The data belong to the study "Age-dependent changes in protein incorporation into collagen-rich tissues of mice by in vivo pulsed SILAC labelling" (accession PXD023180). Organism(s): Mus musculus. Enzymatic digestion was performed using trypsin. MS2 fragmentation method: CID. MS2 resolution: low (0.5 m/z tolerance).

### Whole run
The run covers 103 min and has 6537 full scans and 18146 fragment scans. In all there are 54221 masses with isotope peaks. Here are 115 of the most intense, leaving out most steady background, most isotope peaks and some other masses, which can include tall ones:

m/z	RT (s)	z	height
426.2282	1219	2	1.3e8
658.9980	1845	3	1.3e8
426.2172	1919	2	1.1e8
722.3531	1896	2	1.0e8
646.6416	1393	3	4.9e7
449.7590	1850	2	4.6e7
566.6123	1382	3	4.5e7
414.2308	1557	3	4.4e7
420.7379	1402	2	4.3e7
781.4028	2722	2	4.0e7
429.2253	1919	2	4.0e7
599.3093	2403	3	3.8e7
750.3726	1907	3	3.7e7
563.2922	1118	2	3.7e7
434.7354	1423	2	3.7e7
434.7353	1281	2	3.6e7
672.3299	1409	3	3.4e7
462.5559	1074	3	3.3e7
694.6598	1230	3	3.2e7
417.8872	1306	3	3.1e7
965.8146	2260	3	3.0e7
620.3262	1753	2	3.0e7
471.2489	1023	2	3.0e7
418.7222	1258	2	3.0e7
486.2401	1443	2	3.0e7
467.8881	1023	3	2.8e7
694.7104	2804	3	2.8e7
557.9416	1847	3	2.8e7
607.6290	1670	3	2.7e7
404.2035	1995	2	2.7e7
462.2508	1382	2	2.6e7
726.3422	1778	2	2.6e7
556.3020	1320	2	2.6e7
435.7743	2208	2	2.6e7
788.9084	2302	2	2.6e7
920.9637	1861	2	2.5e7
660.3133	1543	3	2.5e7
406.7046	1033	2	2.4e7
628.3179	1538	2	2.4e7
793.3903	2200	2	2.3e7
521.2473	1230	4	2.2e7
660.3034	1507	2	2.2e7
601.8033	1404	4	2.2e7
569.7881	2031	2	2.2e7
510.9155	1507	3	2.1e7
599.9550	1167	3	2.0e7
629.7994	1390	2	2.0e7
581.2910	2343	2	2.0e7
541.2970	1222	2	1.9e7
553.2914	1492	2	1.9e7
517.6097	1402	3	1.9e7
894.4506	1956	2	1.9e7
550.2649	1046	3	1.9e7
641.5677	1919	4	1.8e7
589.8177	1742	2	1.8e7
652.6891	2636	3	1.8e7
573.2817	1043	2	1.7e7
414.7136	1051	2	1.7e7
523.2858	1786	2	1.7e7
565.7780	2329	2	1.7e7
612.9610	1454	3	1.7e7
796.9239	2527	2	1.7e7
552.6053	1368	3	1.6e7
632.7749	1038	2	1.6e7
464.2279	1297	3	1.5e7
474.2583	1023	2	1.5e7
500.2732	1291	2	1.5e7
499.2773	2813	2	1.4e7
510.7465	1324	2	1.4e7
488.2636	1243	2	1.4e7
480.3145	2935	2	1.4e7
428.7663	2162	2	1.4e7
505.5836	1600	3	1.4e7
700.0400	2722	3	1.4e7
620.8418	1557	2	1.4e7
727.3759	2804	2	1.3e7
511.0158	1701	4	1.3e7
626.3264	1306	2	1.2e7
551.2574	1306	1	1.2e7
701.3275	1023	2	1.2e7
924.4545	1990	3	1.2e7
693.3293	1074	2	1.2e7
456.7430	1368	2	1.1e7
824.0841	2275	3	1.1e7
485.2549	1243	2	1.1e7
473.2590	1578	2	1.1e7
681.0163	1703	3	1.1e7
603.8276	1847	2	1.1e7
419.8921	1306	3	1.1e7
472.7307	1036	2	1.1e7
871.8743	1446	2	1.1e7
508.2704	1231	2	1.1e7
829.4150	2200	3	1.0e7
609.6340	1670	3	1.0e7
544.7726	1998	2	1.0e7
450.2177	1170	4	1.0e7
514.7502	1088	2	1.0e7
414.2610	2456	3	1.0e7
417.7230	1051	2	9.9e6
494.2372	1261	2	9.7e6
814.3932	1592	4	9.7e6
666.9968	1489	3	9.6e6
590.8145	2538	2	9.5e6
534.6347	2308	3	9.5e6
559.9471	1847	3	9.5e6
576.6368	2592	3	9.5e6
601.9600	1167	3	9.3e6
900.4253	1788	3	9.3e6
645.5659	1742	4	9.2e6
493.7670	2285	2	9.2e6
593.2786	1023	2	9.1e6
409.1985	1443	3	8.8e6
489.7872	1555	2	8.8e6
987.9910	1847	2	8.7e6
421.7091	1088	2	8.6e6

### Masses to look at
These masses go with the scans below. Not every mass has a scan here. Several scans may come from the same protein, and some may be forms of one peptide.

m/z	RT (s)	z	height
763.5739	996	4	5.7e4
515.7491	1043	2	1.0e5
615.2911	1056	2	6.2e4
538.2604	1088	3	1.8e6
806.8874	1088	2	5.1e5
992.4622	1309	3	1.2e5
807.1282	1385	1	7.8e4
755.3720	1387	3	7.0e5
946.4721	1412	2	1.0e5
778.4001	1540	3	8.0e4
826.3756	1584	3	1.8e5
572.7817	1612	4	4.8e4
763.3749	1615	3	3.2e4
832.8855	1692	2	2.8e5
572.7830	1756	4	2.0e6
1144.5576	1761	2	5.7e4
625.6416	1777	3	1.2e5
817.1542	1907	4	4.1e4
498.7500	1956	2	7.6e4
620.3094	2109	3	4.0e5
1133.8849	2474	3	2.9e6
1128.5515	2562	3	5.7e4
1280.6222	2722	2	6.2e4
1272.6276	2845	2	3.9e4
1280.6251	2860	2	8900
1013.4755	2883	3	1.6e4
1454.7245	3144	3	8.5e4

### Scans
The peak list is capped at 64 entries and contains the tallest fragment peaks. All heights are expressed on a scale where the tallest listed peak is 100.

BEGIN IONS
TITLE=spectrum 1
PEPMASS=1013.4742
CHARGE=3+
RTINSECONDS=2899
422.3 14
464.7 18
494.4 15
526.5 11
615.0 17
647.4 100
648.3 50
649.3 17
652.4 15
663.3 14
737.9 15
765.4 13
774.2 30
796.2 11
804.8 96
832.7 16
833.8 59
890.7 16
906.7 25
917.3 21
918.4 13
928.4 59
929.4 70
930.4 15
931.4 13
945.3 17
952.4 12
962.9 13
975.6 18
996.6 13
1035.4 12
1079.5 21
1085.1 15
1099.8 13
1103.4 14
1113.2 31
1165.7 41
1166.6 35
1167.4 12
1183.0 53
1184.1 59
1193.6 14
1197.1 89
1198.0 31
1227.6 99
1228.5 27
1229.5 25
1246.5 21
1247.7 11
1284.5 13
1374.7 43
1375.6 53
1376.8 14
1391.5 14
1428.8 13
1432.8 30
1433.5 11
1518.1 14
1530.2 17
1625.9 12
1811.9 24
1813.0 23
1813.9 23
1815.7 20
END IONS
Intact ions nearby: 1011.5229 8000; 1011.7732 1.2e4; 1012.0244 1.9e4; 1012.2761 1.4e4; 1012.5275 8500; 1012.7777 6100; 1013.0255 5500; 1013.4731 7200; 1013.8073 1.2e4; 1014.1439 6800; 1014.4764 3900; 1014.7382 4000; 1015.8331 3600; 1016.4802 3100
Leading candidate: GLP(+15.99)GPPGAPGPQGFQGPPGEP(+15.99)GEP(+15.99)GGSGPMGPR
Assignment confidence: 0.15
Competing matches: GLPGPPGAP(+15.99)GPQGFQGPPGEP(+15.99)GEPGGSGPM(+15.99)GPR (confidence 0.05); GLPGPP(+15.99)GAPGPQGFQGPPGEP(+15.99)GEPGGSGPM(+15.99)GPR (confidence 0.05)
Protein: Collagen alpha-1(I) chain (Col1a1, P11087), if the peptide is right
Ions assigned under the best match: y10 (928.4), y10^2 (464.7), y13 +P(+15.99)GE (1227.6), b8 (663.3), b13 (1099.8), b14 +F (1246.5), b15 +Q (1374.7), b18 +GPP (1625.9), b20 +GE (1811.9), b20^2 (906.7), b21^2 +P(+15.99) (962.9), b32^2 (1432.8), y17^2 or b18-18^2 (804.8), y18^2 or b19-18^2 (832.7), y13+i (1228.5), b20+i (1813.0)

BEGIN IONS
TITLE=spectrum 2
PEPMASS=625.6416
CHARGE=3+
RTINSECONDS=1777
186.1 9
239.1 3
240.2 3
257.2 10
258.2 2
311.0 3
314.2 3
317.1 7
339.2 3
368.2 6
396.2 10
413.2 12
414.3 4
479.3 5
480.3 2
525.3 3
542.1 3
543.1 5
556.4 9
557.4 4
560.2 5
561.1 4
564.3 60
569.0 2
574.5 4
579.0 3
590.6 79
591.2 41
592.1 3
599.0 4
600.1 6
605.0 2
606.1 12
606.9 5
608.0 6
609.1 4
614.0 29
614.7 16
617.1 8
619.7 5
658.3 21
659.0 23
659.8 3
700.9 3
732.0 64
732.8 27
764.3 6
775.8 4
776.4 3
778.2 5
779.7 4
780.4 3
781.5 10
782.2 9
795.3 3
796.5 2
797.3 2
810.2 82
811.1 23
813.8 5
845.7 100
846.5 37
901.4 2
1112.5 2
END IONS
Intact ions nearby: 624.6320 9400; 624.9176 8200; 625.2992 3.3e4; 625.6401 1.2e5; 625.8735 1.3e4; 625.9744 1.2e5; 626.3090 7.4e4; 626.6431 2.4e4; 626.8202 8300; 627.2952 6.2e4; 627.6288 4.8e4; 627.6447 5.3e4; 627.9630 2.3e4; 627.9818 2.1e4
Leading candidate: GQAGVM(+15.99)GFPGPKGTAGEP(+15.99)GK
Assignment confidence: 0.70
Protein: Collagen alpha-1(I) chain (Col1a1, P11087), if the peptide is right
Ions assigned: y3 +P(+15.99)GK (317.1), y10^2 (479.3), y12^2 +PG (556.4), y15^2 +M(+15.99)GF (732.0), y16^2 +V (781.5), y17^2 +G (810.2), y18^2 +A (845.7), y18^3 (564.3), b2 +GQ (186.1), b3 +A (257.2), b4 +G (314.2), b5 +V (413.2), b6 +M(+15.99) (560.2), b7 +G (617.1), b8 +F (764.3), b3-18 (239.1), b3-17 (240.2), b5-17 (396.2), y14^2 or y7-17 (658.3), b5+i (414.3)

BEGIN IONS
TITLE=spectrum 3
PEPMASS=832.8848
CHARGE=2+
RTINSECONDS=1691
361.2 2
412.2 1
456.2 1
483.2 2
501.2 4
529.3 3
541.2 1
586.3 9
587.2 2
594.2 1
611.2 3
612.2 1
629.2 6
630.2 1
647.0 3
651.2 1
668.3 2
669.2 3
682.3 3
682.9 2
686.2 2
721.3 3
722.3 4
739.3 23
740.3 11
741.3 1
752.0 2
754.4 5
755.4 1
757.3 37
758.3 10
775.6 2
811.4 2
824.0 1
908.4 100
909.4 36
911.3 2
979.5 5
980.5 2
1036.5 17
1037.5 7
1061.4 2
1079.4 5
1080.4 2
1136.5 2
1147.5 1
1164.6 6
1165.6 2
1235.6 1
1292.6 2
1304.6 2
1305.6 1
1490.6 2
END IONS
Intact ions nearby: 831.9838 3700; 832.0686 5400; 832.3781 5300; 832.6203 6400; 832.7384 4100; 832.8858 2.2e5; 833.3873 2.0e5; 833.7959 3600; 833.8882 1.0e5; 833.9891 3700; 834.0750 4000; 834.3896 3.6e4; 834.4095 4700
Leading candidate: DGEAGAQGAPGPAGPAGER
Assignment confidence: 0.99
Protein: Collagen alpha-1(I) chain (Col1a1, P11087)
Ions assigned: y3 +GER (361.2), y5 +PA (529.3), y6 +G (586.3), y8 +PA (754.4), y9 +G (811.4), y10 +P (908.4), y11 +A (979.5), y12 +G (1036.5), y13 +Q (1164.6), y15^2 +GA (647.0), y16^2 +A (682.3), y18^2 +GE (775.6), b6 (501.2), b7 +Q (629.2), b8 +G (686.2), b9 +A (757.3), b11 +PG (911.3), b13 +PA (1079.4), b14 +G (1136.5), b16 +PA (1304.6), b5-18 (412.2), b6-18 (483.2), b7-18 (611.2), b8-18 (668.3), b8-17 (669.2), b9-18 (739.3), b13-18 (1061.4), y6+i (587.2), b7+i (630.2), y8+i (755.4), b9+i (758.3), y10+i (909.4), y12+i (1037.5), b13+i (1080.4), y13+i (1165.6), b16+i (1305.6)

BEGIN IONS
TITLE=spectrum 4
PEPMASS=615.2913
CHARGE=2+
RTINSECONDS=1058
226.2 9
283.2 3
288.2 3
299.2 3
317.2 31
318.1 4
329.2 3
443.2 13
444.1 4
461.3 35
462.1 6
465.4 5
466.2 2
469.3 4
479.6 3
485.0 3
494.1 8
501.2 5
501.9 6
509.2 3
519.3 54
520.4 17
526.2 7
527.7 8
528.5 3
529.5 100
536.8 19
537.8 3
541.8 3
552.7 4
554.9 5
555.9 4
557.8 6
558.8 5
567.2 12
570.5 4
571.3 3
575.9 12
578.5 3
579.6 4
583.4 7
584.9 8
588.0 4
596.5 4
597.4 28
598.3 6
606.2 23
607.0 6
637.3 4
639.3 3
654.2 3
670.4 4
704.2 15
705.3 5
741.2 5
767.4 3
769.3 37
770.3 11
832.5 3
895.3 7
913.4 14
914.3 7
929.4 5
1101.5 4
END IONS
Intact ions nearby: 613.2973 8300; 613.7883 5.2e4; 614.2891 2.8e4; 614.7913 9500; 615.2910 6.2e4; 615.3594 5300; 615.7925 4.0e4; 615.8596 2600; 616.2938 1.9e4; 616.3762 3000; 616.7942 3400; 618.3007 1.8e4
Leading candidate: GDAGPKGADGSP(+15.99)GK
Assignment confidence: 0.75
Protein: Collagen alpha-1(I) chain (Col1a1, P11087), if the peptide is right
Ions assigned: y3 +P(+15.99)GK (317.2), y5 +GS (461.3), y8 +GAD (704.2), y9 +K (832.5), y10 +P (929.4), y11^2 +G (494.1), y12^2 +A (529.5), b6 (526.2), b7 +G (583.4), b8 +A (654.2), b9 +D (769.3), b11 +GS (913.4), y3-18 (299.2), y5-18 (443.2), b3-18 (226.2), b4-18 (283.2), b6-17 (509.2), b8-17 (637.3), b11-18 (895.3), precursor-18^2 (606.2), y5+i (462.1), y8+i (705.3), b9+i (770.3), b11+i (914.3)

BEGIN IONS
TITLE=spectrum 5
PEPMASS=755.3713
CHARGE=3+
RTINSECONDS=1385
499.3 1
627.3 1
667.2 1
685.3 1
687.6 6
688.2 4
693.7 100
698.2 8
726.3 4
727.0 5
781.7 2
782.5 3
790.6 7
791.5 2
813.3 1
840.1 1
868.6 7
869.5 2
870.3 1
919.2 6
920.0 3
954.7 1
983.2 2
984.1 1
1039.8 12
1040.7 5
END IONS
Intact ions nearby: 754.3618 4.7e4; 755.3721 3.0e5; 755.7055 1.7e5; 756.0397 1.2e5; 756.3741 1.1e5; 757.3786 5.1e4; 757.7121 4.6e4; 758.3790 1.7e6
Leading candidate: GEP(+15.99)GATGVQGPP(+15.99)GPAGEEGKRGAR
Assignment confidence: 0.35
Protein: Collagen alpha-1(I) chain (Col1a1, P11087), if the peptide is right
Ions assigned: y14^2 (698.2), y15^2 +G (726.3), y16^2 +Q (790.6), y18^2 +GV (868.6), y19^2 +T (919.2), y22^2 +P(+15.99)GA (1039.8), y22^3 (693.7)

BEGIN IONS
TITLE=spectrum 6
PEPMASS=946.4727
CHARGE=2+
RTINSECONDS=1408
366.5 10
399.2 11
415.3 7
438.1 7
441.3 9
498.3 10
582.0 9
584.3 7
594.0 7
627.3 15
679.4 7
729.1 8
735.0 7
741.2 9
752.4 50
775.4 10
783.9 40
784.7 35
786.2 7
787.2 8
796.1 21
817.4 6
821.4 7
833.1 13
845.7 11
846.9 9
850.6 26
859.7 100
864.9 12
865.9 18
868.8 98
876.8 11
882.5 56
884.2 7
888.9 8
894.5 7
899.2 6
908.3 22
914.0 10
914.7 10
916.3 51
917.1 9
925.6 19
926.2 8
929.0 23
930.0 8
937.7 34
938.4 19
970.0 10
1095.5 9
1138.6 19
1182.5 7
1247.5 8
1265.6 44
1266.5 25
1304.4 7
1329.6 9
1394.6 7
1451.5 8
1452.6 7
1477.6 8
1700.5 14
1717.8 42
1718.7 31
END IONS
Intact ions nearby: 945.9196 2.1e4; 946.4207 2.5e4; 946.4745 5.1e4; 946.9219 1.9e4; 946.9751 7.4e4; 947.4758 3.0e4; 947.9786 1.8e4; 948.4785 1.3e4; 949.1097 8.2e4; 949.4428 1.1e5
Leading candidate: RGARGEP(+15.99)GPSGLP(+15.99)GPP(+15.99)GER
Assignment confidence: 0.30
Protein: Collagen alpha-1(I) chain (Col1a1, P11087), if the peptide is right
Ions assigned: y7 (741.2), y11 (1095.5), y13 +P(+15.99)G (1265.6), y14 +E (1394.6), y15 +G (1451.5), y18^2 +GAR (868.8), b4 (441.3), b5 +G (498.3), b6 +E (627.3), b18 (1717.8), b18^2 or y18-18^2 (859.7), y13-18 or b13-17 (1247.5), precursor-18^2 (937.7), y13+i (1266.5), y15+i (1452.6), b18+i (1718.7)

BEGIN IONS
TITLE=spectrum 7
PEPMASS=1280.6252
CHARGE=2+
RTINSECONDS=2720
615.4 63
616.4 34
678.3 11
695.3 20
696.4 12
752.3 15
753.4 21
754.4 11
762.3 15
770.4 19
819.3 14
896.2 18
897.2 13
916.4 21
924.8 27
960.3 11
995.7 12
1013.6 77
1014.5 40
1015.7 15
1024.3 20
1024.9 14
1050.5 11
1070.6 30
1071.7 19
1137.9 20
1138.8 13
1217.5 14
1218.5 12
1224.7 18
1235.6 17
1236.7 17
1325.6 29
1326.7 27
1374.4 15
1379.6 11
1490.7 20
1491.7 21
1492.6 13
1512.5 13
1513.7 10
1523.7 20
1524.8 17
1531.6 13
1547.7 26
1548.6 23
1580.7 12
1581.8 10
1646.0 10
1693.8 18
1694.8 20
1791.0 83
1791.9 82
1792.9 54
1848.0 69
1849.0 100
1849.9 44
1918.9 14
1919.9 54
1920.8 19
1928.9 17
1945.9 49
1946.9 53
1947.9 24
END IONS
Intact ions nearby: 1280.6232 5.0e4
Leading candidate: GNDGAVGAAGPP(+15.99)GPTGPTGPPGFP(+15.99)GAVGAK
Assignment confidence: 0.70
Protein: Collagen alpha-1(I) chain (Col1a1, P11087), if the peptide is right
Ions assigned: y7 (615.4), y9 +GF (819.3), y10 +P (916.4), y11 +P (1013.6), y12 +G (1070.6), y15 +GPT (1325.6), y17 +PT (1523.7), y18 +G (1580.7), y19 +P(+15.99) (1693.8), y20 +P (1791.0), y20^2 (896.2), y21 +G (1848.0), y22 +A (1918.9), y22^2 (960.3), y24^2 +GA (1024.3), b10 (770.4), b15 (1235.6), b18 +GPT (1490.7), b19 +G (1547.7), b23 (1945.9), b9-18 (695.3), b10-18 (752.3), b15-18 (1217.5), b23-17 (1928.9), b10-17 or y17-18^2 (753.4), y8 or y17^2 (762.3), y7+i (616.4), y11+i (1014.5), y12+i (1071.7), b15+i (1236.7), y15+i (1326.7), b18+i (1491.7), y17+i (1524.8), b19+i (1548.6), y18+i (1581.8), y19+i (1694.8), y20+i (1791.9), b23+i (1946.9)

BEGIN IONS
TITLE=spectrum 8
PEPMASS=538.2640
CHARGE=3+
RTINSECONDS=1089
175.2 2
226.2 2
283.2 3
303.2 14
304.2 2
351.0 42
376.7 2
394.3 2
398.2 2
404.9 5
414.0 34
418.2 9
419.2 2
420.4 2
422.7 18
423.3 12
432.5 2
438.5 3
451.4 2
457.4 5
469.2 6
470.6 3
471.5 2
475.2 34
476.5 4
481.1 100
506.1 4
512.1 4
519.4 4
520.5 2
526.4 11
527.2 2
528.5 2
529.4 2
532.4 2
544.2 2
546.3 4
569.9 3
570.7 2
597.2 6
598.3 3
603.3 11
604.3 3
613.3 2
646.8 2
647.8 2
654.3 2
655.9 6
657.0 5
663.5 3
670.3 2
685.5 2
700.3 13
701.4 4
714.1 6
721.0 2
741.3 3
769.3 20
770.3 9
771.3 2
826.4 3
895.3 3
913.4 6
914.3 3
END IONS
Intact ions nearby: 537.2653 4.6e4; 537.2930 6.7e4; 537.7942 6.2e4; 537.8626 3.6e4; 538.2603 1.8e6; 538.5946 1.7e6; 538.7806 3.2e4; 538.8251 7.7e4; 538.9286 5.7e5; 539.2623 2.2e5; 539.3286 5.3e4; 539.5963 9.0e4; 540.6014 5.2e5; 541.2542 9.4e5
Leading candidate: GDAGPKGADGSPGKDGAR
Assignment confidence: 0.90
Protein: Collagen alpha-1(I) chain (Col1a1, P11087)
Ions assigned: y3 +GAR (303.2), y4 +D (418.2), y5 +K (546.3), y6 +G (603.3), y7 +P (700.3), y7^2 (351.0), y9^2 +GS (422.7), y16^2 (721.0), y16^3 (481.1), b9 (769.3), b10 +G (826.4), b10^2 (414.0), b11 +S (913.4), b15^2 (655.9), y4+i (419.2), y6+i (604.3), y7+i (701.4), b11+i (914.3)

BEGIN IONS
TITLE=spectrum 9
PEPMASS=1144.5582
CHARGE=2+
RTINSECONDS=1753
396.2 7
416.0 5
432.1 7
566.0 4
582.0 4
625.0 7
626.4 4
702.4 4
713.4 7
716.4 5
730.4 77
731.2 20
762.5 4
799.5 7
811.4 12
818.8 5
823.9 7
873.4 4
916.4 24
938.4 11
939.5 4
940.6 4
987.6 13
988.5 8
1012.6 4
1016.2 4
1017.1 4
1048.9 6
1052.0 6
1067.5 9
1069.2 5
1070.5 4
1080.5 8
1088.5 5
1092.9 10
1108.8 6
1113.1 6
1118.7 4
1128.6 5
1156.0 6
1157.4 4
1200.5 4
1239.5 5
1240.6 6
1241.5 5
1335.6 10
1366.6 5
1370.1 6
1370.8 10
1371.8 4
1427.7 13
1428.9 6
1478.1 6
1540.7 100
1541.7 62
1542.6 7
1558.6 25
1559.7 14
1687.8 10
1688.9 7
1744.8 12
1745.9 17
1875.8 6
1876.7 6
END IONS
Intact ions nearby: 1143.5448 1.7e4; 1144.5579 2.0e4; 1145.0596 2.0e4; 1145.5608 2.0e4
Leading candidate: GQAGVMGFP(+15.99)GPKGTAGEP(+15.99)GKAGER
Assignment confidence: 0.75
Protein: Collagen alpha-1(I) chain (Col1a1, P11087), if the peptide is right
Ions assigned: y4 (432.1), y7 +P(+15.99)GK (730.4), y9 +GE (916.4), y11 +TA (1088.5), y14 +PKG (1370.8), y15 +G (1427.7), y16 +P(+15.99) (1540.7), y17 +F (1687.8), y18 +G (1744.8), y19 +M (1875.8), y19^2 (938.4), y22^2 +AGV (1052.0), b13 (1200.5), b17 (1558.6), y7-17 (713.4), b5-17 (396.2), y10 or a11 (987.6), y14+i (1371.8), y16+i (1541.7), b17+i (1559.7), y17+i (1688.9), y19+i (1876.7)

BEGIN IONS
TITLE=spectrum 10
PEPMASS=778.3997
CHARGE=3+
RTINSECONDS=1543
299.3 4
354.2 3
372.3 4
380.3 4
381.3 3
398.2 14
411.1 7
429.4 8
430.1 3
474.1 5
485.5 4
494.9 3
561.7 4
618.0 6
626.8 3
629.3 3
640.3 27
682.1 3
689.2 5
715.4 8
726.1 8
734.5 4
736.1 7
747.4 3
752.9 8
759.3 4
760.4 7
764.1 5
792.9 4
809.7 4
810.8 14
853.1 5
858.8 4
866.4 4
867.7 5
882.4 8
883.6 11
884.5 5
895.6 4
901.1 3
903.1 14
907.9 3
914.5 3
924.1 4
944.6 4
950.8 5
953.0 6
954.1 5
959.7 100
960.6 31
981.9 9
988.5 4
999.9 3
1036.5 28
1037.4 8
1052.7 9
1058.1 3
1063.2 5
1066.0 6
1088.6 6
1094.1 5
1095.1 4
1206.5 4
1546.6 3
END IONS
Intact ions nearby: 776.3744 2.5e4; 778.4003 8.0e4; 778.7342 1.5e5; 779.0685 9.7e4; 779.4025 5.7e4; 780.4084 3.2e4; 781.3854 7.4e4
Leading candidate: GTAGEP(+15.99)GKAGERGLP(+15.99)GPP(+15.99)GAVGPAGK
Assignment confidence: 0.60
Competing matches: GTAGEP(+15.99)GKAGERGLPGP(+15.99)P(+15.99)GAVGPAGK (confidence 0.05)
Protein: Collagen alpha-1(I) chain (Col1a1, P11087), if the peptide is right
Ions assigned under the best match: y4 (372.3), y5 +G (429.4), y10 (866.4), y12 +P(+15.99)G (1036.5), y14 +GL (1206.5), y15^2 +R (682.1), y18^2 +AGE (810.8), y20^2 +GK (903.1), y21^2 +P(+15.99) (959.7), y23^2 +GE (1052.7), b16^2 (734.5), b21^2 (953.0), b22^2 +G (981.9), b25^2 +PAG (1094.1), y4-18 (354.2), b5-18 (398.2), b14-18^2 or y21^3 (640.3), y12+i (1037.4)

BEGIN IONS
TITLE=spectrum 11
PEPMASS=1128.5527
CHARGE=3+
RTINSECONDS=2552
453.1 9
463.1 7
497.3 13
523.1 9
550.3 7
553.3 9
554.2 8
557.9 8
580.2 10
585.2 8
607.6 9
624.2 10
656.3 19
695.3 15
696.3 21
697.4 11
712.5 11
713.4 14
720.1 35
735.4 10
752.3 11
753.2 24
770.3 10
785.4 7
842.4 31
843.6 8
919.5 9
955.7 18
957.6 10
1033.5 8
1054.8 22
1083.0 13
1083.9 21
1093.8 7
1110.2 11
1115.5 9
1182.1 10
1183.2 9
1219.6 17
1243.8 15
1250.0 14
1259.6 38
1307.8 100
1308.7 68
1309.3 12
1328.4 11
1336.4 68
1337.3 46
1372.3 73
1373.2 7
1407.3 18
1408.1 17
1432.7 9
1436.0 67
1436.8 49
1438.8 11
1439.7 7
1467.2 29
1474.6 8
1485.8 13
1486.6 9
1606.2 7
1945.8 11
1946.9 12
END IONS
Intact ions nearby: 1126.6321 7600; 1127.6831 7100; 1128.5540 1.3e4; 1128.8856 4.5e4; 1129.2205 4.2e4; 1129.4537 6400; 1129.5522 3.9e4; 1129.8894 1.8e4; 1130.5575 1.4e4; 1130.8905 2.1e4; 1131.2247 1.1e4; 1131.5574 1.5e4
Leading candidate: GNDGAVGAAGPPGPTGPTGPP(+15.99)GFP(+15.99)GAVGAKGEAGPQGAR
Assignment confidence: 0.35
Protein: Collagen alpha-1(I) chain (Col1a1, P11087), if the peptide is right
Ions assigned: y6 (585.2), y7 +A (656.3), y8 +E (785.4), y9 +G (842.4), y12^2 +GAK (550.3), y16 (1438.8), y16^2 (720.1), y21^2 (955.7), y23^2 +PT (1054.8), y24^2 +G (1083.0), y26^2 +PT (1182.1), y29^2 +PPG (1307.8), y30^2 +G (1336.4), y32^2 +AA (1407.3), y33^2 +G (1436.0), y33^3 (957.6), y36^3 +GAV (1033.5), b9 (713.4), b10 +G (770.3), b15 (1219.6), b18 +GPT (1474.6), b23 (1945.8), b6-17 (497.3), b7-18 (553.3), b8-18 (624.2), b9-18 (695.3), b9-17 (696.3), b10-18 (752.3), b10-17 (753.2), y28^2 or b16-17 (1259.6), b9-17+i (697.4), y9+i (843.6), y16+i (1439.7), b23+i (1946.9)

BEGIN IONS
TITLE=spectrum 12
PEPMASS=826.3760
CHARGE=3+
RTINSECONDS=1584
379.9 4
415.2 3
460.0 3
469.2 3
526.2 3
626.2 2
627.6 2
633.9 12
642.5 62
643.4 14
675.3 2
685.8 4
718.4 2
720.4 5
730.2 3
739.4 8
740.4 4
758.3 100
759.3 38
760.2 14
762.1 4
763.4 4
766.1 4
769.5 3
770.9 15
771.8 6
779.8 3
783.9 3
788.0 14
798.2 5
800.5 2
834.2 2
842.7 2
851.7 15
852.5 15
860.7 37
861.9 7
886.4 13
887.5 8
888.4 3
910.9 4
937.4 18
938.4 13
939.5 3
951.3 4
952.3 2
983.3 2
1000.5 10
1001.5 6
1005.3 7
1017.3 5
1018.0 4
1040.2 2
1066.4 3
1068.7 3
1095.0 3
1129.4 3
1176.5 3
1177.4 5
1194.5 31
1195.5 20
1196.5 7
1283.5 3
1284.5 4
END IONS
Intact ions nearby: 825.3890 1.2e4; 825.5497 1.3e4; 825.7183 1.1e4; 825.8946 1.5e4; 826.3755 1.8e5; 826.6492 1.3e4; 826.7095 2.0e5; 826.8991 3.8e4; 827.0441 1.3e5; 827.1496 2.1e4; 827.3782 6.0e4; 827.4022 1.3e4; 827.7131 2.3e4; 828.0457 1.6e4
Leading candidate: GDAGPAGPKGEP(+15.99)GSPGENGAP(+15.99)GQMGPR
Assignment confidence: 0.30
Competing matches: GDAGPAGPKGEP(+15.99)GSPGENGAPGQM(+15.99)GPR (confidence 0.05)
Protein: Collagen alpha-1(I) chain (Col1a1, P11087), if the peptide is right
Ions assigned under the best match: y7 (758.3), y8^2 +A (415.2), y9 +G (886.4), y10 +N (1000.5), y11 +E (1129.4), y13 +PG (1283.5), y13^2 (642.5), y14^2 +S (685.8), y16^2 +P(+15.99)G (770.9), b6 (469.2), b7 +G (526.2), b11 (937.4), b14 +P(+15.99)GS (1194.5), b17^2 +PGE (739.4), b20^2 +NGA (860.7), b14-18 (1176.5), b20-18^2 or b20-17^2 (851.7), y7+i (759.3), y9+i (887.5), b11+i (938.4), y10+i (1001.5), b14+i (1195.5)

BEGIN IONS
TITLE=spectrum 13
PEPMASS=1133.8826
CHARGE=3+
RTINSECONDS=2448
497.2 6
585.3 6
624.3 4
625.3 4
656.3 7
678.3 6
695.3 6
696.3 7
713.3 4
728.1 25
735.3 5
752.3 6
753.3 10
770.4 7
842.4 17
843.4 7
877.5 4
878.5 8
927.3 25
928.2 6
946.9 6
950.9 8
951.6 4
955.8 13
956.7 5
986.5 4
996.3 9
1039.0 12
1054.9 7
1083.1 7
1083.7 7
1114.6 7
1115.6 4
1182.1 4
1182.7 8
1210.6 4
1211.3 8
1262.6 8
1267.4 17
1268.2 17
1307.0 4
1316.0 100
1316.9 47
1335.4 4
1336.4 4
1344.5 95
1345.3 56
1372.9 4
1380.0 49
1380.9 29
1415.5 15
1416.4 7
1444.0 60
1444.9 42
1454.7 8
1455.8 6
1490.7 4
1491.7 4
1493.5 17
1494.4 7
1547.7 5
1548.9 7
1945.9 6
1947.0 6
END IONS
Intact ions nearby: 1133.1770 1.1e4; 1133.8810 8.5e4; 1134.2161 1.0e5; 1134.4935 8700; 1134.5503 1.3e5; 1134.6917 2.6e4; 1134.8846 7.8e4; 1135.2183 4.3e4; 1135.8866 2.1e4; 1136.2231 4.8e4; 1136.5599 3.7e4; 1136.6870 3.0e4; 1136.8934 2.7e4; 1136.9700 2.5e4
Leading candidate: not identified

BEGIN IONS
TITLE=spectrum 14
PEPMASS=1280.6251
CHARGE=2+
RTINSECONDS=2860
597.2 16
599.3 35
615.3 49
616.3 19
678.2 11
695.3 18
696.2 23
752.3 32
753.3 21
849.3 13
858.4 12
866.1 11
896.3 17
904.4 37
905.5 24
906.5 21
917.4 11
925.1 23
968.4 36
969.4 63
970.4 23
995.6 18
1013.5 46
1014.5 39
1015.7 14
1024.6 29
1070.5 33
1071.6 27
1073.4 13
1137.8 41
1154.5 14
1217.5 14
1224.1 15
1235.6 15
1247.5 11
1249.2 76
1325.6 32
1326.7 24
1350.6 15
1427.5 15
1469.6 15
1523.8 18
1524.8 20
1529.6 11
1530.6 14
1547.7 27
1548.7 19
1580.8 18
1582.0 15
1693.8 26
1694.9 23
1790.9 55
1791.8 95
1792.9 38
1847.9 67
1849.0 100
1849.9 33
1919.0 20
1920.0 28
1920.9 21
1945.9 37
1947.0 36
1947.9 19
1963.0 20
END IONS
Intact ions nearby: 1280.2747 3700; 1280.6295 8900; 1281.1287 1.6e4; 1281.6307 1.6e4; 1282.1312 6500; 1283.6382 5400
Leading candidate: GNDGAVGAAGPP(+15.99)GPTGPTGPPGFP(+15.99)GAVGAK
Assignment confidence: 0.35
Protein: Collagen alpha-1(I) chain (Col1a1, P11087), if the peptide is right
Ions assigned: y7 (615.3), y11 (1013.5), y12 +G (1070.5), y15 +GPT (1325.6), y17 +PT (1523.8), y18 +G (1580.8), y19 +P(+15.99) (1693.8), y20 +P (1790.9), y21 +G (1847.9), y22 +A (1919.0), y23^2 +A (995.6), y27^2 (1137.8), b15 (1235.6), b19 (1547.7), b23 (1945.9), y7-18 (597.2), y13-17 (1154.5), b9-18 (695.3), b9-17 (696.2), b10-18 (752.3), b11-18 (849.3), b15-18 (1217.5), b19-17 (1530.6), y7+i (616.3), y12+i (1071.6), y15+i (1326.7), y17+i (1524.8), b19+i (1548.7), y19+i (1694.9), y22+i (1920.0), b23+i (1947.0)

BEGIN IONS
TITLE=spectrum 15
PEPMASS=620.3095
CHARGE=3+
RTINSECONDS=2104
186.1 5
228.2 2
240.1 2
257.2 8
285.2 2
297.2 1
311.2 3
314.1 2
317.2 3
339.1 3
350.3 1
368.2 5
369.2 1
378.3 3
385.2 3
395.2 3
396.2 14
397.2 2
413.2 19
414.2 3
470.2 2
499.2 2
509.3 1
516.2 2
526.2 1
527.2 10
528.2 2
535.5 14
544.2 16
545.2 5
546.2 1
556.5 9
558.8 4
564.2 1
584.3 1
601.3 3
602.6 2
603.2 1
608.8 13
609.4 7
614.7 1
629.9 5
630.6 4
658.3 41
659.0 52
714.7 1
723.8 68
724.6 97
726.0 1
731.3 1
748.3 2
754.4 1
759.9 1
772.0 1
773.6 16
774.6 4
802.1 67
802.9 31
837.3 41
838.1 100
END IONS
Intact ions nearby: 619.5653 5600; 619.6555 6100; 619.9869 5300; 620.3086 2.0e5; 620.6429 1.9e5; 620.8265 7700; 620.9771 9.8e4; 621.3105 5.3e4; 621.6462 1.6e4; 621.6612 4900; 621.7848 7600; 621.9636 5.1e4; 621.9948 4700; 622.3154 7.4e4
Leading candidate: GQAGVMGFPGPKGTAGEP(+15.99)GK
Assignment confidence: 0.35
Protein: Collagen alpha-1(I) chain (Col1a1, P11087), if the peptide is right
Ions assigned: y3 +P(+15.99)GK (317.2), y11^3 (339.1), y12^2 +P (556.5), y13^2 +F (629.9), y14^2 +G (658.3), y15^2 +M (723.8), y16^2 +V (773.6), y17^2 +G (802.1), y18^2 +A (837.3), y18^3 (558.8), b3 +GQA (257.2), b5 +GV (413.2), b6 +M (544.2), b7 +G (601.3), b5-18 (395.2), b5-17 (396.2), b6-17 (527.2), a5 (385.2), b5-17+i (397.2), b5+i (414.2), b6-17+i (528.2), b6+i (545.2)

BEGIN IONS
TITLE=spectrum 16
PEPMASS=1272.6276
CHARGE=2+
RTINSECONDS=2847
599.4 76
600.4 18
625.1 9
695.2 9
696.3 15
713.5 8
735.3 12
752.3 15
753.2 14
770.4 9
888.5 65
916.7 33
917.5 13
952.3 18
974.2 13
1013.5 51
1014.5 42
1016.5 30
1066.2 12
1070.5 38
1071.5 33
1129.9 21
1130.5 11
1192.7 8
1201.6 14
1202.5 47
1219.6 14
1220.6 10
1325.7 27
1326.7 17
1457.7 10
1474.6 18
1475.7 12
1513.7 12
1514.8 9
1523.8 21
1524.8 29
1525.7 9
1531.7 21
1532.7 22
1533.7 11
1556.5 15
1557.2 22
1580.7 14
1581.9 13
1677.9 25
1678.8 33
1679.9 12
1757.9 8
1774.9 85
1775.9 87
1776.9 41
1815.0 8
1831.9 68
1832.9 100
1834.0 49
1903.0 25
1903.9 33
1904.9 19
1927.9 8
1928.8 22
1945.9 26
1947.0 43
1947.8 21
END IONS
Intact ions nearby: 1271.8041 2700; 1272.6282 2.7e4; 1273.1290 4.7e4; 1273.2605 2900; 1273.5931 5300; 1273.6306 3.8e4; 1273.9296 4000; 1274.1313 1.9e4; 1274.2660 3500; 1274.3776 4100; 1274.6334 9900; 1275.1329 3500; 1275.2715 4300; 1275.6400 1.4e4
Leading candidate: GNDGAVGAAGPPGPTGPTGPP(+15.99)GFPGAVGAK
Assignment confidence: 0.35
Protein: Collagen alpha-1(I) chain (Col1a1, P11087), if the peptide is right
Ions assigned: y7 (599.4), y11 (1013.5), y12 +G (1070.5), y15 +GPT (1325.7), y17 +PT (1523.8), y18 +G (1580.7), y19 +P (1677.9), y20 +P (1774.9), y21 +G (1831.9), y22 +A (1903.0), y22^2 (952.3), y24^2 +GA (1016.5), y27^2 +GAV (1129.9), b9 (713.5), b10 +G (770.4), b15 (1219.6), b18 +GPT (1474.6), b19 +G (1531.7), b23 (1945.9), y20-17 (1757.9), y21-17 (1815.0), b8-17 (625.1), b9-18 (695.2), b9-17 (696.3), b10-18 (752.3), b15-18 (1201.6), b18-17 (1457.7), b19-18 (1513.7), b23-18 (1927.9), b23-17 (1928.8), y21^2 or y10 (916.7), y7+i (600.4), y11+i (1014.5), y12+i (1071.5), b15+i (1220.6), y15+i (1326.7), b18+i (1475.7), b19-18+i (1514.8), b19+i (1532.7), y18+i (1581.9), y20+i (1775.9), y22+i (1903.9)

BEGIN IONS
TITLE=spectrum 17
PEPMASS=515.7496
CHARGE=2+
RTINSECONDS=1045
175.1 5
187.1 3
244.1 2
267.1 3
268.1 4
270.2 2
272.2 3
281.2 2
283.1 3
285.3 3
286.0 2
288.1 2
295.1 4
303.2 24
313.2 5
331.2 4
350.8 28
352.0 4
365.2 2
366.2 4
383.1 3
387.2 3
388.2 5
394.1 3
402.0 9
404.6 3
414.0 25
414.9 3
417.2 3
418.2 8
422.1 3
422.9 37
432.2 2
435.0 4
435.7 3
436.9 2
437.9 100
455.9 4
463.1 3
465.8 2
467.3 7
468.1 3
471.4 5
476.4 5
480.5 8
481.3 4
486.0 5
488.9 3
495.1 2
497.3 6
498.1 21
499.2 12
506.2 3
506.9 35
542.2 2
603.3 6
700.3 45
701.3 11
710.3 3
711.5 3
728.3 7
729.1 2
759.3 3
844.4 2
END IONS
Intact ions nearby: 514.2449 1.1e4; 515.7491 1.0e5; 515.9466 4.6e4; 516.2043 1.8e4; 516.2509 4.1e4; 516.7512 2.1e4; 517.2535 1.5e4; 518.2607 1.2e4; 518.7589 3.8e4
Compared with scan 8, this peptide measures about 582.29 Da lighter. The peaks in common include that scan's y3, y4, y6, y7, y7^2 and y9^2. Shifted by that mass: scan 8's b9 to 187.1 (b2 here), b10 to 244.1 (b3 here), b11 to 331.2 (b4 here).
Leading candidate: ADGSPGKDGAR
Assignment confidence: 0.99
Protein: Collagen alpha-1(I) chain (Col1a1, P11087)
Ions assigned: y1 +R (175.1), y3 +GA (303.2), y4 +D (418.2), y6 +GK (603.3), y7 +P (700.3), y7^2 (350.8), y9^2 +GS (422.9), b2 +AD (187.1), b3 +G (244.1), b4 +S (331.2), b8 (728.3), y9-18^2 (414.0), b8-18 (710.3), precursor-18^2 (506.9), y7+i (701.3), b8+i (729.1)

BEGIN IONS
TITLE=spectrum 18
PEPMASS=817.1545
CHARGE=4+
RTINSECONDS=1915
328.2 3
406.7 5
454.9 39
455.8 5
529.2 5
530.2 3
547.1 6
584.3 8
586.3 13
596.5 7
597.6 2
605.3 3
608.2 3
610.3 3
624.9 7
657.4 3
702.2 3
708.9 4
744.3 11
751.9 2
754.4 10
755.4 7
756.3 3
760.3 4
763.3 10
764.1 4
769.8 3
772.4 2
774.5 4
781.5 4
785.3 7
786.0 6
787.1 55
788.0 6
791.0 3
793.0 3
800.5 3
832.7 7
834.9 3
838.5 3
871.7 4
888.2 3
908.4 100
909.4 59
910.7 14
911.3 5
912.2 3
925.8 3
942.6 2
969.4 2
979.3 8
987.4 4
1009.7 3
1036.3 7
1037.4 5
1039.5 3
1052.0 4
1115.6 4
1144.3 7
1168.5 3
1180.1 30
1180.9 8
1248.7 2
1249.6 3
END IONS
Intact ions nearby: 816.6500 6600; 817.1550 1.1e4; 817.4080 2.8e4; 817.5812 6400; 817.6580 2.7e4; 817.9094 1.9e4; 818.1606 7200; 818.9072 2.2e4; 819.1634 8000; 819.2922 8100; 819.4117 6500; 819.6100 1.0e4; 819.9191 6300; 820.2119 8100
Relative to scan 3, the neutral mass is about 1600.83 Da heavier. The peaks in common include that scan's y5, y6, y10, y11 and y12.
Leading candidate: AGERGLP(+15.99)GPP(+15.99)GAVGPAGKDGEAGAQGAPGPAGPAGER
Assignment confidence: 0.60
Protein: Collagen alpha-1(I) chain (Col1a1, P11087), if the peptide is right
Ions assigned: y5 (529.2), y6 +G (586.3), y7 +A (657.4), y10 +PGP (908.4), y10^2 (454.9), y11 +A (979.3), y12 +G (1036.3), y23^2 (1009.7), b6 (584.3), b14 (1248.7), b25^2 (1115.6), b25^3 (744.3), b26^3 +G (763.3), b27^2 +A (1180.1), b27^3 (787.1), y8 or b8 (754.4), y10+i (909.4), y12+i (1037.4)

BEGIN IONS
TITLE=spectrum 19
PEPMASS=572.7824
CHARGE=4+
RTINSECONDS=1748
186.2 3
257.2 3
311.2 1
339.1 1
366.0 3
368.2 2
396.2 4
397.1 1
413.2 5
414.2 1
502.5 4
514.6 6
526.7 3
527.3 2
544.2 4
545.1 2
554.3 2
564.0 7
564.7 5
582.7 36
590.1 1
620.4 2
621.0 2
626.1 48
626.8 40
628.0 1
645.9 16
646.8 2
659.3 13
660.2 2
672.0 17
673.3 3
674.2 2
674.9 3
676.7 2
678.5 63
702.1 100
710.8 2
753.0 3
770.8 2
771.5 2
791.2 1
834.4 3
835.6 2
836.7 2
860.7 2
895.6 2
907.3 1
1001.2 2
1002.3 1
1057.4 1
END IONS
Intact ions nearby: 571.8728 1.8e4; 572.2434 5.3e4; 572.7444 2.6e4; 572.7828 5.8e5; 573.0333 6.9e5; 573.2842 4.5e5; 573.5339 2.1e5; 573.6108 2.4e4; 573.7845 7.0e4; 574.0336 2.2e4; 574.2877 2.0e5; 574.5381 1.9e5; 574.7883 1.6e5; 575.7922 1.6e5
Leading candidate: GQAGVMGFP(+15.99)GPKGTAGEP(+15.99)GKAGER
Assignment confidence: 0.30
Protein: Collagen alpha-1(I) chain (Col1a1, P11087), if the peptide is right
Ions assigned: y16^3 (514.6), y18^3 +GF (582.7), y19^3 +M (626.1), y20^3 +V (659.3), y22^3 +AG (702.1), b2 +GQ (186.2), b3 +A (257.2), b5 +GV (413.2), b6 +M (544.2), y21-18^3 (672.0), b5-17 (396.2), b6-17 (527.3), b5-17+i (397.1), b5+i (414.2), b6+i (545.1)

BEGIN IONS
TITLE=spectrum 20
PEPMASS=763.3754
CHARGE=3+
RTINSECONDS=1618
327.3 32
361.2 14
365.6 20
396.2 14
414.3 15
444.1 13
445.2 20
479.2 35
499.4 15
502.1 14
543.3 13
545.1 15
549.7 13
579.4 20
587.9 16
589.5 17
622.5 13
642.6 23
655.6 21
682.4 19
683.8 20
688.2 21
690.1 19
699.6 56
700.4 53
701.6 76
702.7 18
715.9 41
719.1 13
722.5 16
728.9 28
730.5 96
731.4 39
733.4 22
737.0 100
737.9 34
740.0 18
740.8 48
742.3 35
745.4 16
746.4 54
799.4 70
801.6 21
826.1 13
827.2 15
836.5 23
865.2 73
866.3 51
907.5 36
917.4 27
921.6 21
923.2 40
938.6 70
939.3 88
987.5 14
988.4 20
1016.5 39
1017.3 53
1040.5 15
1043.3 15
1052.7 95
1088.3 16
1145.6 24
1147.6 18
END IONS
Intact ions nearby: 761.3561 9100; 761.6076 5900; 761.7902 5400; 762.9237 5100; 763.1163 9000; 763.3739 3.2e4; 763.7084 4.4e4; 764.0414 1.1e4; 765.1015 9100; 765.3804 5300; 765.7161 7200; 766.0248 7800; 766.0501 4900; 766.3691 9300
Leading candidate: GQAGVM(+15.99)GFPGPKGTAGEP(+15.99)GKAGER
Assignment confidence: 0.30
Protein: Collagen alpha-1(I) chain (Col1a1, P11087), if the peptide is right
Ions assigned: y3 +GER (361.2), y7 (730.5), y10 +AGE (987.5), y12 +GT (1145.6), y19^2 (938.6), y20^2 +V (988.4), y21^2 +G (1016.5), y4-18 (414.3), b5-17 (396.2), b8-18 (746.4), b6-17 or y5-17 (543.3), y17^2 or b18^2 (836.5), y18^2 or b19^2 (865.2), y7+i (731.4)

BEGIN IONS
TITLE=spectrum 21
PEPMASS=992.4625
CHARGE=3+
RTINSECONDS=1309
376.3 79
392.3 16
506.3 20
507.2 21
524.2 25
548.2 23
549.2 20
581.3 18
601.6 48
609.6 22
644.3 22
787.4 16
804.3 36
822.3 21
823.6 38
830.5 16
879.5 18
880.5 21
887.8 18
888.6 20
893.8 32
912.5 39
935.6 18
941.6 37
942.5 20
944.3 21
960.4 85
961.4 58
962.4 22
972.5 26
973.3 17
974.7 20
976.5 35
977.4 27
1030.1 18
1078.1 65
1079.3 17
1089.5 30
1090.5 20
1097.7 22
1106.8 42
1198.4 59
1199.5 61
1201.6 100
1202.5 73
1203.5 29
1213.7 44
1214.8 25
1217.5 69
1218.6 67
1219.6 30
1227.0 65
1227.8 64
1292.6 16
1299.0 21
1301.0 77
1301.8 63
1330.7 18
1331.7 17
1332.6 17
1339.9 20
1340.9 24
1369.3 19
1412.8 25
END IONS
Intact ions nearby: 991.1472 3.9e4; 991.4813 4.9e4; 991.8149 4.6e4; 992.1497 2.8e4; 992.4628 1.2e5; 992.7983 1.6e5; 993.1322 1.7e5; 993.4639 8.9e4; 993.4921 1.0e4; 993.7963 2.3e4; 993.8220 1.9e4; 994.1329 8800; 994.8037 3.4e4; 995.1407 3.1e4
Leading candidate: GPSGPQGPSGPP(+15.99)GP(+15.99)KGNSGEP(+15.99)GAP(+15.99)GNKGDTGAK
Assignment confidence: 0.30
Protein: Collagen alpha-1(I) chain (Col1a1, P11087), if the peptide is right
Ions assigned: y4 (376.3), y6 +GD (548.2), y10 (960.4), y13 +P(+15.99)GA (1201.6), y21^2 (972.5), y26^2 (1198.4), y27^2 +G (1227.0), y30^3 +GPQ (912.5), b6 (524.2), b7 +G (581.3), b10 +PSG (822.3), b13 +PP(+15.99)G (1089.5), b29^2 (1301.0), y9-17 (830.5), b6-18 (506.3), b6-17 (507.2), y18^2 or b19^2 (823.6), b21^2 or y20^2 (944.3), y10+i (961.4), b13+i (1090.5)

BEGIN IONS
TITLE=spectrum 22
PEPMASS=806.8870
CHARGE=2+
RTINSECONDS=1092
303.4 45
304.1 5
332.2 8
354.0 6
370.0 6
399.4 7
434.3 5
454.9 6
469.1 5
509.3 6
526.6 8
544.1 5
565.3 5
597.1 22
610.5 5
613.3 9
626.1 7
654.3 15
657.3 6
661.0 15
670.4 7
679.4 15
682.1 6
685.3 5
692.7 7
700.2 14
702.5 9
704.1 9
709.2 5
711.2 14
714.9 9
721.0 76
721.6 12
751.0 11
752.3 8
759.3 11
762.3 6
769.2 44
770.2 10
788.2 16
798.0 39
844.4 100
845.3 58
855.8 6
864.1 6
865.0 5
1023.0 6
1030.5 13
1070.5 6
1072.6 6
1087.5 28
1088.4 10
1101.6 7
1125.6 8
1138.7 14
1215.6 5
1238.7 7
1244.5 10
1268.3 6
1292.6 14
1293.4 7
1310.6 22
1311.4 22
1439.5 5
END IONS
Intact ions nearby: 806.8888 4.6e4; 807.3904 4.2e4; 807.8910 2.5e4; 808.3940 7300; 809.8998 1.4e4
Same neutral mass as scan 8, in a different charge state and at about the same time. Recurring here: that scan's b9, y3, y7 and y16^2.
Leading candidate: GDAGPKGADGSPGKDGAR
Assignment confidence: 0.99
Protein: Collagen alpha-1(I) chain (Col1a1, P11087)
Ions assigned: y3 +GAR (303.4), y7 (700.2), y9 +GS (844.4), y11 +AD (1030.5), y12 +G (1087.5), y13 +K (1215.6), y15^2 +GP (685.3), y16^2 +A (721.0), b8 (654.3), b9 +D (769.2), b15 (1310.6), y12-17 (1070.5), b6-17 (509.3), b7-18 (565.3), b9-17 (752.3), b15-18 (1292.6), precursor-18^2 (798.0), b9+i (770.2), y9+i (845.3), y12+i (1088.4)

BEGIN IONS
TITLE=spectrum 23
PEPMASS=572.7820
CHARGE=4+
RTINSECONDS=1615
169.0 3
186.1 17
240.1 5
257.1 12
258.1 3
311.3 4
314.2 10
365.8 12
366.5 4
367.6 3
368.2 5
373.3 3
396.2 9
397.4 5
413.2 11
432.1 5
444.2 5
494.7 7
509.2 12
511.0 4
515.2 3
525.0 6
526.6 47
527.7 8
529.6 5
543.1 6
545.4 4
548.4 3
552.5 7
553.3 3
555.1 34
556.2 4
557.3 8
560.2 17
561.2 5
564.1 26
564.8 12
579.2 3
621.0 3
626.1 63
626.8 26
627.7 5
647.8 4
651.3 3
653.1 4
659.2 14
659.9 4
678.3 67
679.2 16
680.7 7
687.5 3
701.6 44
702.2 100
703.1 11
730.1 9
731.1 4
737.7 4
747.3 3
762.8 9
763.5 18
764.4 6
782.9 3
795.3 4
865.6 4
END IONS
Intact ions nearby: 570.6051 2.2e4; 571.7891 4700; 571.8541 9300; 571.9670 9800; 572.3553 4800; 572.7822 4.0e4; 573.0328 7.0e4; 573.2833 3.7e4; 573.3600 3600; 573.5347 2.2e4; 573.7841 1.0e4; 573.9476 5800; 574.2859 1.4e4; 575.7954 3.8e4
Leading candidate: GQAGVM(+15.99)GFPGPKGTAGEP(+15.99)GKAGER
Assignment confidence: 0.30
Protein: Collagen alpha-1(I) chain (Col1a1, P11087), if the peptide is right
Ions assigned: y4 (432.1), y7^2 +P(+15.99)GK (365.8), y16^2 (762.8), y16^3 (509.2), y19^3 +M(+15.99)GF (626.1), y20^3 +V (659.2), y21^3 +G (678.3), y22^3 +A (702.2), b2 +GQ (186.1), b3 +A (257.1), b4 +G (314.2), b5 +V (413.2), b2-17 (169.0), b3-17 (240.1), b5-17 (396.2), b8-17 (747.3), b6 or y5 (560.2)

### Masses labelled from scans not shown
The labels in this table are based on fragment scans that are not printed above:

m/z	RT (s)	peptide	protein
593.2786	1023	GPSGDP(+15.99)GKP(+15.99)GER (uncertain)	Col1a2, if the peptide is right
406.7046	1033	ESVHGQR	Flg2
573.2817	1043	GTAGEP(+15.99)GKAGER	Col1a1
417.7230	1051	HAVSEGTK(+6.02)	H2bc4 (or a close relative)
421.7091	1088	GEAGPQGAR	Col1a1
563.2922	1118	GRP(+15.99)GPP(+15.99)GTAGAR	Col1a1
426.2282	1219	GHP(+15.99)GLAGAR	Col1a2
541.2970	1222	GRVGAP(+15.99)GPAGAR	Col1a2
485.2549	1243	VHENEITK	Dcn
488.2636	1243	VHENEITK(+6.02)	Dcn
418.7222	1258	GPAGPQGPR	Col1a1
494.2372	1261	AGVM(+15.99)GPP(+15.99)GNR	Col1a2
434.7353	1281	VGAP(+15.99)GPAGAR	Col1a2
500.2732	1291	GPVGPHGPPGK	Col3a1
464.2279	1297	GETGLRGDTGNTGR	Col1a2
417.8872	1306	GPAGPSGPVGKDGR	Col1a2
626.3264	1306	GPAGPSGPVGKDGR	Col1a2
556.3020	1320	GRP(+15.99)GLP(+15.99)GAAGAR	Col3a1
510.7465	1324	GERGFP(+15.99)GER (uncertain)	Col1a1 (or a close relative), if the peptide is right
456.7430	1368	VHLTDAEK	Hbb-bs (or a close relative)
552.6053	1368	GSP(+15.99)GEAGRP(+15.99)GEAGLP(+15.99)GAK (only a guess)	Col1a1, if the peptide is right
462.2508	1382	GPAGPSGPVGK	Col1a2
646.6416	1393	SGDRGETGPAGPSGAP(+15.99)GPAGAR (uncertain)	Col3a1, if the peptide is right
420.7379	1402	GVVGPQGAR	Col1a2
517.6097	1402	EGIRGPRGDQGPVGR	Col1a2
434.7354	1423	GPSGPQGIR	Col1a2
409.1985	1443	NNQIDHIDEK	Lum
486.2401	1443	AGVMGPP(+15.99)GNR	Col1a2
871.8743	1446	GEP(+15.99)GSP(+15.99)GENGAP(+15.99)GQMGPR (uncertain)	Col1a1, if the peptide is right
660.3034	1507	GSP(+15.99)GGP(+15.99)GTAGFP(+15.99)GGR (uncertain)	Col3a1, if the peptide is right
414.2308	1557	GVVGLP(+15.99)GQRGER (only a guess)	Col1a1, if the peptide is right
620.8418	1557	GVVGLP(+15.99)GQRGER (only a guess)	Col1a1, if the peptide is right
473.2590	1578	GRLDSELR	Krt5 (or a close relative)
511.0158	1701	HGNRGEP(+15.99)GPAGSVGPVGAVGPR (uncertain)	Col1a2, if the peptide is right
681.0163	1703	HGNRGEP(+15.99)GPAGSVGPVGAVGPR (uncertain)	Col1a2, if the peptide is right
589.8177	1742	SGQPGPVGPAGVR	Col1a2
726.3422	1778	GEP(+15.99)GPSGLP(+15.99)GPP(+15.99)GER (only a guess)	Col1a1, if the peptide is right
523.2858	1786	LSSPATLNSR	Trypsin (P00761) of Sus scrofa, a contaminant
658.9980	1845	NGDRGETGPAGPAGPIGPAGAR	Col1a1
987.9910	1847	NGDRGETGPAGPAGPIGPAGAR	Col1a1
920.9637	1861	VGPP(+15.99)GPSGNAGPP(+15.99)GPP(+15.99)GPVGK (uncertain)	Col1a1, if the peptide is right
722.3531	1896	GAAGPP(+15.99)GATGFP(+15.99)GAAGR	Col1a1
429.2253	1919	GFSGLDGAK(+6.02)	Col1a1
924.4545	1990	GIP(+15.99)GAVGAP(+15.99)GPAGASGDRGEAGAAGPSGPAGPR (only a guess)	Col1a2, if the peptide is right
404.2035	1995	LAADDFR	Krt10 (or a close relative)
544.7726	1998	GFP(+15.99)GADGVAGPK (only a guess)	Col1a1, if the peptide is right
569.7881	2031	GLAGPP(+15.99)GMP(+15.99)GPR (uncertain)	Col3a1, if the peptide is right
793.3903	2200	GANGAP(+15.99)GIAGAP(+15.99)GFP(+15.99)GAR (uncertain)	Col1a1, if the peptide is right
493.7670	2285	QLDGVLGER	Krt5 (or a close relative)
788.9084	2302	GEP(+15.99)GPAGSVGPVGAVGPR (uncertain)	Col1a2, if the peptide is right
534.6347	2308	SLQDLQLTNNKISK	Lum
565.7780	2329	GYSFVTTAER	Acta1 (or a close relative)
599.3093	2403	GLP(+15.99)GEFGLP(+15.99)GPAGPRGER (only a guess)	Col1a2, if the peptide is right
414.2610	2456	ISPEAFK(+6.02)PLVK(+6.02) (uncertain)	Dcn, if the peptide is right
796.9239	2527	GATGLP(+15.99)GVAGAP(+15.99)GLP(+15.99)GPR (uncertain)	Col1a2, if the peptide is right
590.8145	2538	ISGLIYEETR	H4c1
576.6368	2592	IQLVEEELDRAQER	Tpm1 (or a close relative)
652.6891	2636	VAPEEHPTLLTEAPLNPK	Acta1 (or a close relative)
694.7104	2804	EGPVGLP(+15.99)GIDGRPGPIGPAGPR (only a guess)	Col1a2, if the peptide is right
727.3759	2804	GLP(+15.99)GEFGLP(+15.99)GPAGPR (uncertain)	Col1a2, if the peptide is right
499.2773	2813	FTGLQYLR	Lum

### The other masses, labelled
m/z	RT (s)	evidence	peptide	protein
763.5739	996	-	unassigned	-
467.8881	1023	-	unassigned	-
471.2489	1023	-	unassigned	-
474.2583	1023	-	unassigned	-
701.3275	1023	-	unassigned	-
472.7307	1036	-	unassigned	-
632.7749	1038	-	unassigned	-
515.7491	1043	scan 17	ADGSPGKDGAR	Col1a1
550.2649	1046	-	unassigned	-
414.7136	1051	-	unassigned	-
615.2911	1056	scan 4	GDAGPKGADGSP(+15.99)GK (uncertain)	Col1a1, if the peptide is right
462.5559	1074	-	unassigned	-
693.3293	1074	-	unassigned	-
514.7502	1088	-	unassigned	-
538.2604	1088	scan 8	GDAGPKGADGSPGKDGAR	Col1a1
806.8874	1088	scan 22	GDAGPKGADGSPGKDGAR	Col1a1
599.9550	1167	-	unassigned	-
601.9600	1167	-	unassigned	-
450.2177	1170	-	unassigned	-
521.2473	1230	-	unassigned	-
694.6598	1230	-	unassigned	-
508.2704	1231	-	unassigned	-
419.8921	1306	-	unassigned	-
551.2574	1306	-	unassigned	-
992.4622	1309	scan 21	GPSGPQGPSGPP(+15.99)GP(+15.99)KGNSGEP(+15.99)GAP(+15.99)GNKGDTGAK (only a guess)	Col1a1, if the peptide is right
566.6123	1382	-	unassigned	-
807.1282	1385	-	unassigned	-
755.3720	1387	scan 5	GEP(+15.99)GATGVQGPP(+15.99)GPAGEEGKRGAR (only a guess)	Col1a1, if the peptide is right
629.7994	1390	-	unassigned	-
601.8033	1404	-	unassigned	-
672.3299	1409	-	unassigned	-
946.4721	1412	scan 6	RGARGEP(+15.99)GPSGLP(+15.99)GPP(+15.99)GER (only a guess)	Col1a1, if the peptide is right
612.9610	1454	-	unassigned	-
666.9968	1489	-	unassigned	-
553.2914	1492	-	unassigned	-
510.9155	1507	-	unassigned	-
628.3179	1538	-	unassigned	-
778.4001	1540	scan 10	GTAGEP(+15.99)GKAGERGLP(+15.99)GPP(+15.99)GAVGPAGK (uncertain)	Col1a1, if the peptide is right
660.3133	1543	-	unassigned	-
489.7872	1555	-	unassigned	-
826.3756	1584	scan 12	GDAGPAGPKGEP(+15.99)GSPGENGAP(+15.99)GQMGPR (only a guess)	Col1a1, if the peptide is right
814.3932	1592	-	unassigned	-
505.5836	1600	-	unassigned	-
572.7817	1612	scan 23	GQAGVM(+15.99)GFPGPKGTAGEP(+15.99)GKAGER (only a guess)	Col1a1, if the peptide is right
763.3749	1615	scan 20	GQAGVM(+15.99)GFPGPKGTAGEP(+15.99)GKAGER (only a guess)	Col1a1, if the peptide is right
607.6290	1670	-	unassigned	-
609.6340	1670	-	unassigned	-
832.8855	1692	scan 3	DGEAGAQGAPGPAGPAGER	Col1a1
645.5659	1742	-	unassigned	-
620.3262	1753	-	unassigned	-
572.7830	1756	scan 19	GQAGVMGFP(+15.99)GPKGTAGEP(+15.99)GKAGER (only a guess)	Col1a1, if the peptide is right
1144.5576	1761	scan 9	GQAGVMGFP(+15.99)GPKGTAGEP(+15.99)GKAGER (uncertain)	Col1a1, if the peptide is right
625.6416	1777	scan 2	GQAGVM(+15.99)GFPGPKGTAGEP(+15.99)GK (uncertain)	Col1a1, if the peptide is right
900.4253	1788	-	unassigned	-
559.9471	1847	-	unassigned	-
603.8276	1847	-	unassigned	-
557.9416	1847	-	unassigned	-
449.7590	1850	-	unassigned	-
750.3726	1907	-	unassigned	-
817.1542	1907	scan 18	AGERGLP(+15.99)GPP(+15.99)GAVGPAGKDGEAGAQGAPGPAGPAGER (uncertain)	Col1a1, if the peptide is right
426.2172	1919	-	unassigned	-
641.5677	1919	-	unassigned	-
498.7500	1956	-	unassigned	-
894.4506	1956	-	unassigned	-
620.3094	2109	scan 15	GQAGVMGFPGPKGTAGEP(+15.99)GK (only a guess)	Col1a1, if the peptide is right
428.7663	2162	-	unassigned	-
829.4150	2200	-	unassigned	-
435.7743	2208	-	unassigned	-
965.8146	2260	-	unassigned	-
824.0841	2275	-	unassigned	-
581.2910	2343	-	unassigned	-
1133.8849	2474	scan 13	unassigned	-
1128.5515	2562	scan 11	GNDGAVGAAGPPGPTGPTGPP(+15.99)GFP(+15.99)GAVGAKGEAGPQGAR (only a guess)	Col1a1, if the peptide is right
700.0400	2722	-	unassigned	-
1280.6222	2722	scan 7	GNDGAVGAAGPP(+15.99)GPTGPTGPPGFP(+15.99)GAVGAK (uncertain)	Col1a1, if the peptide is right
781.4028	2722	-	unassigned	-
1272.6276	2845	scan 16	GNDGAVGAAGPPGPTGPTGPP(+15.99)GFPGAVGAK (only a guess)	Col1a1, if the peptide is right
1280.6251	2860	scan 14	GNDGAVGAAGPP(+15.99)GPTGPTGPPGFP(+15.99)GAVGAK (only a guess)	Col1a1, if the peptide is right
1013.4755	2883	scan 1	GLP(+15.99)GPPGAPGPQGFQGPPGEP(+15.99)GEP(+15.99)GGSGPMGPR (only a guess)	Col1a1, if the peptide is right
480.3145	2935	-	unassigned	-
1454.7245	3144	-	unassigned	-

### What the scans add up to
- Scans 3, 8, 17 and 22: 3 peptides of Collagen alpha-1(I) chain (Col1a1, P11087). These scans cover residues 602-620 and 735-752 of its 1453 residues. Scans 1, 2, 4, 5, 6, 7, 9, 10, 11, 12, 14, 15, 16, 18, 19, 20, 21 and 23 may belong here too.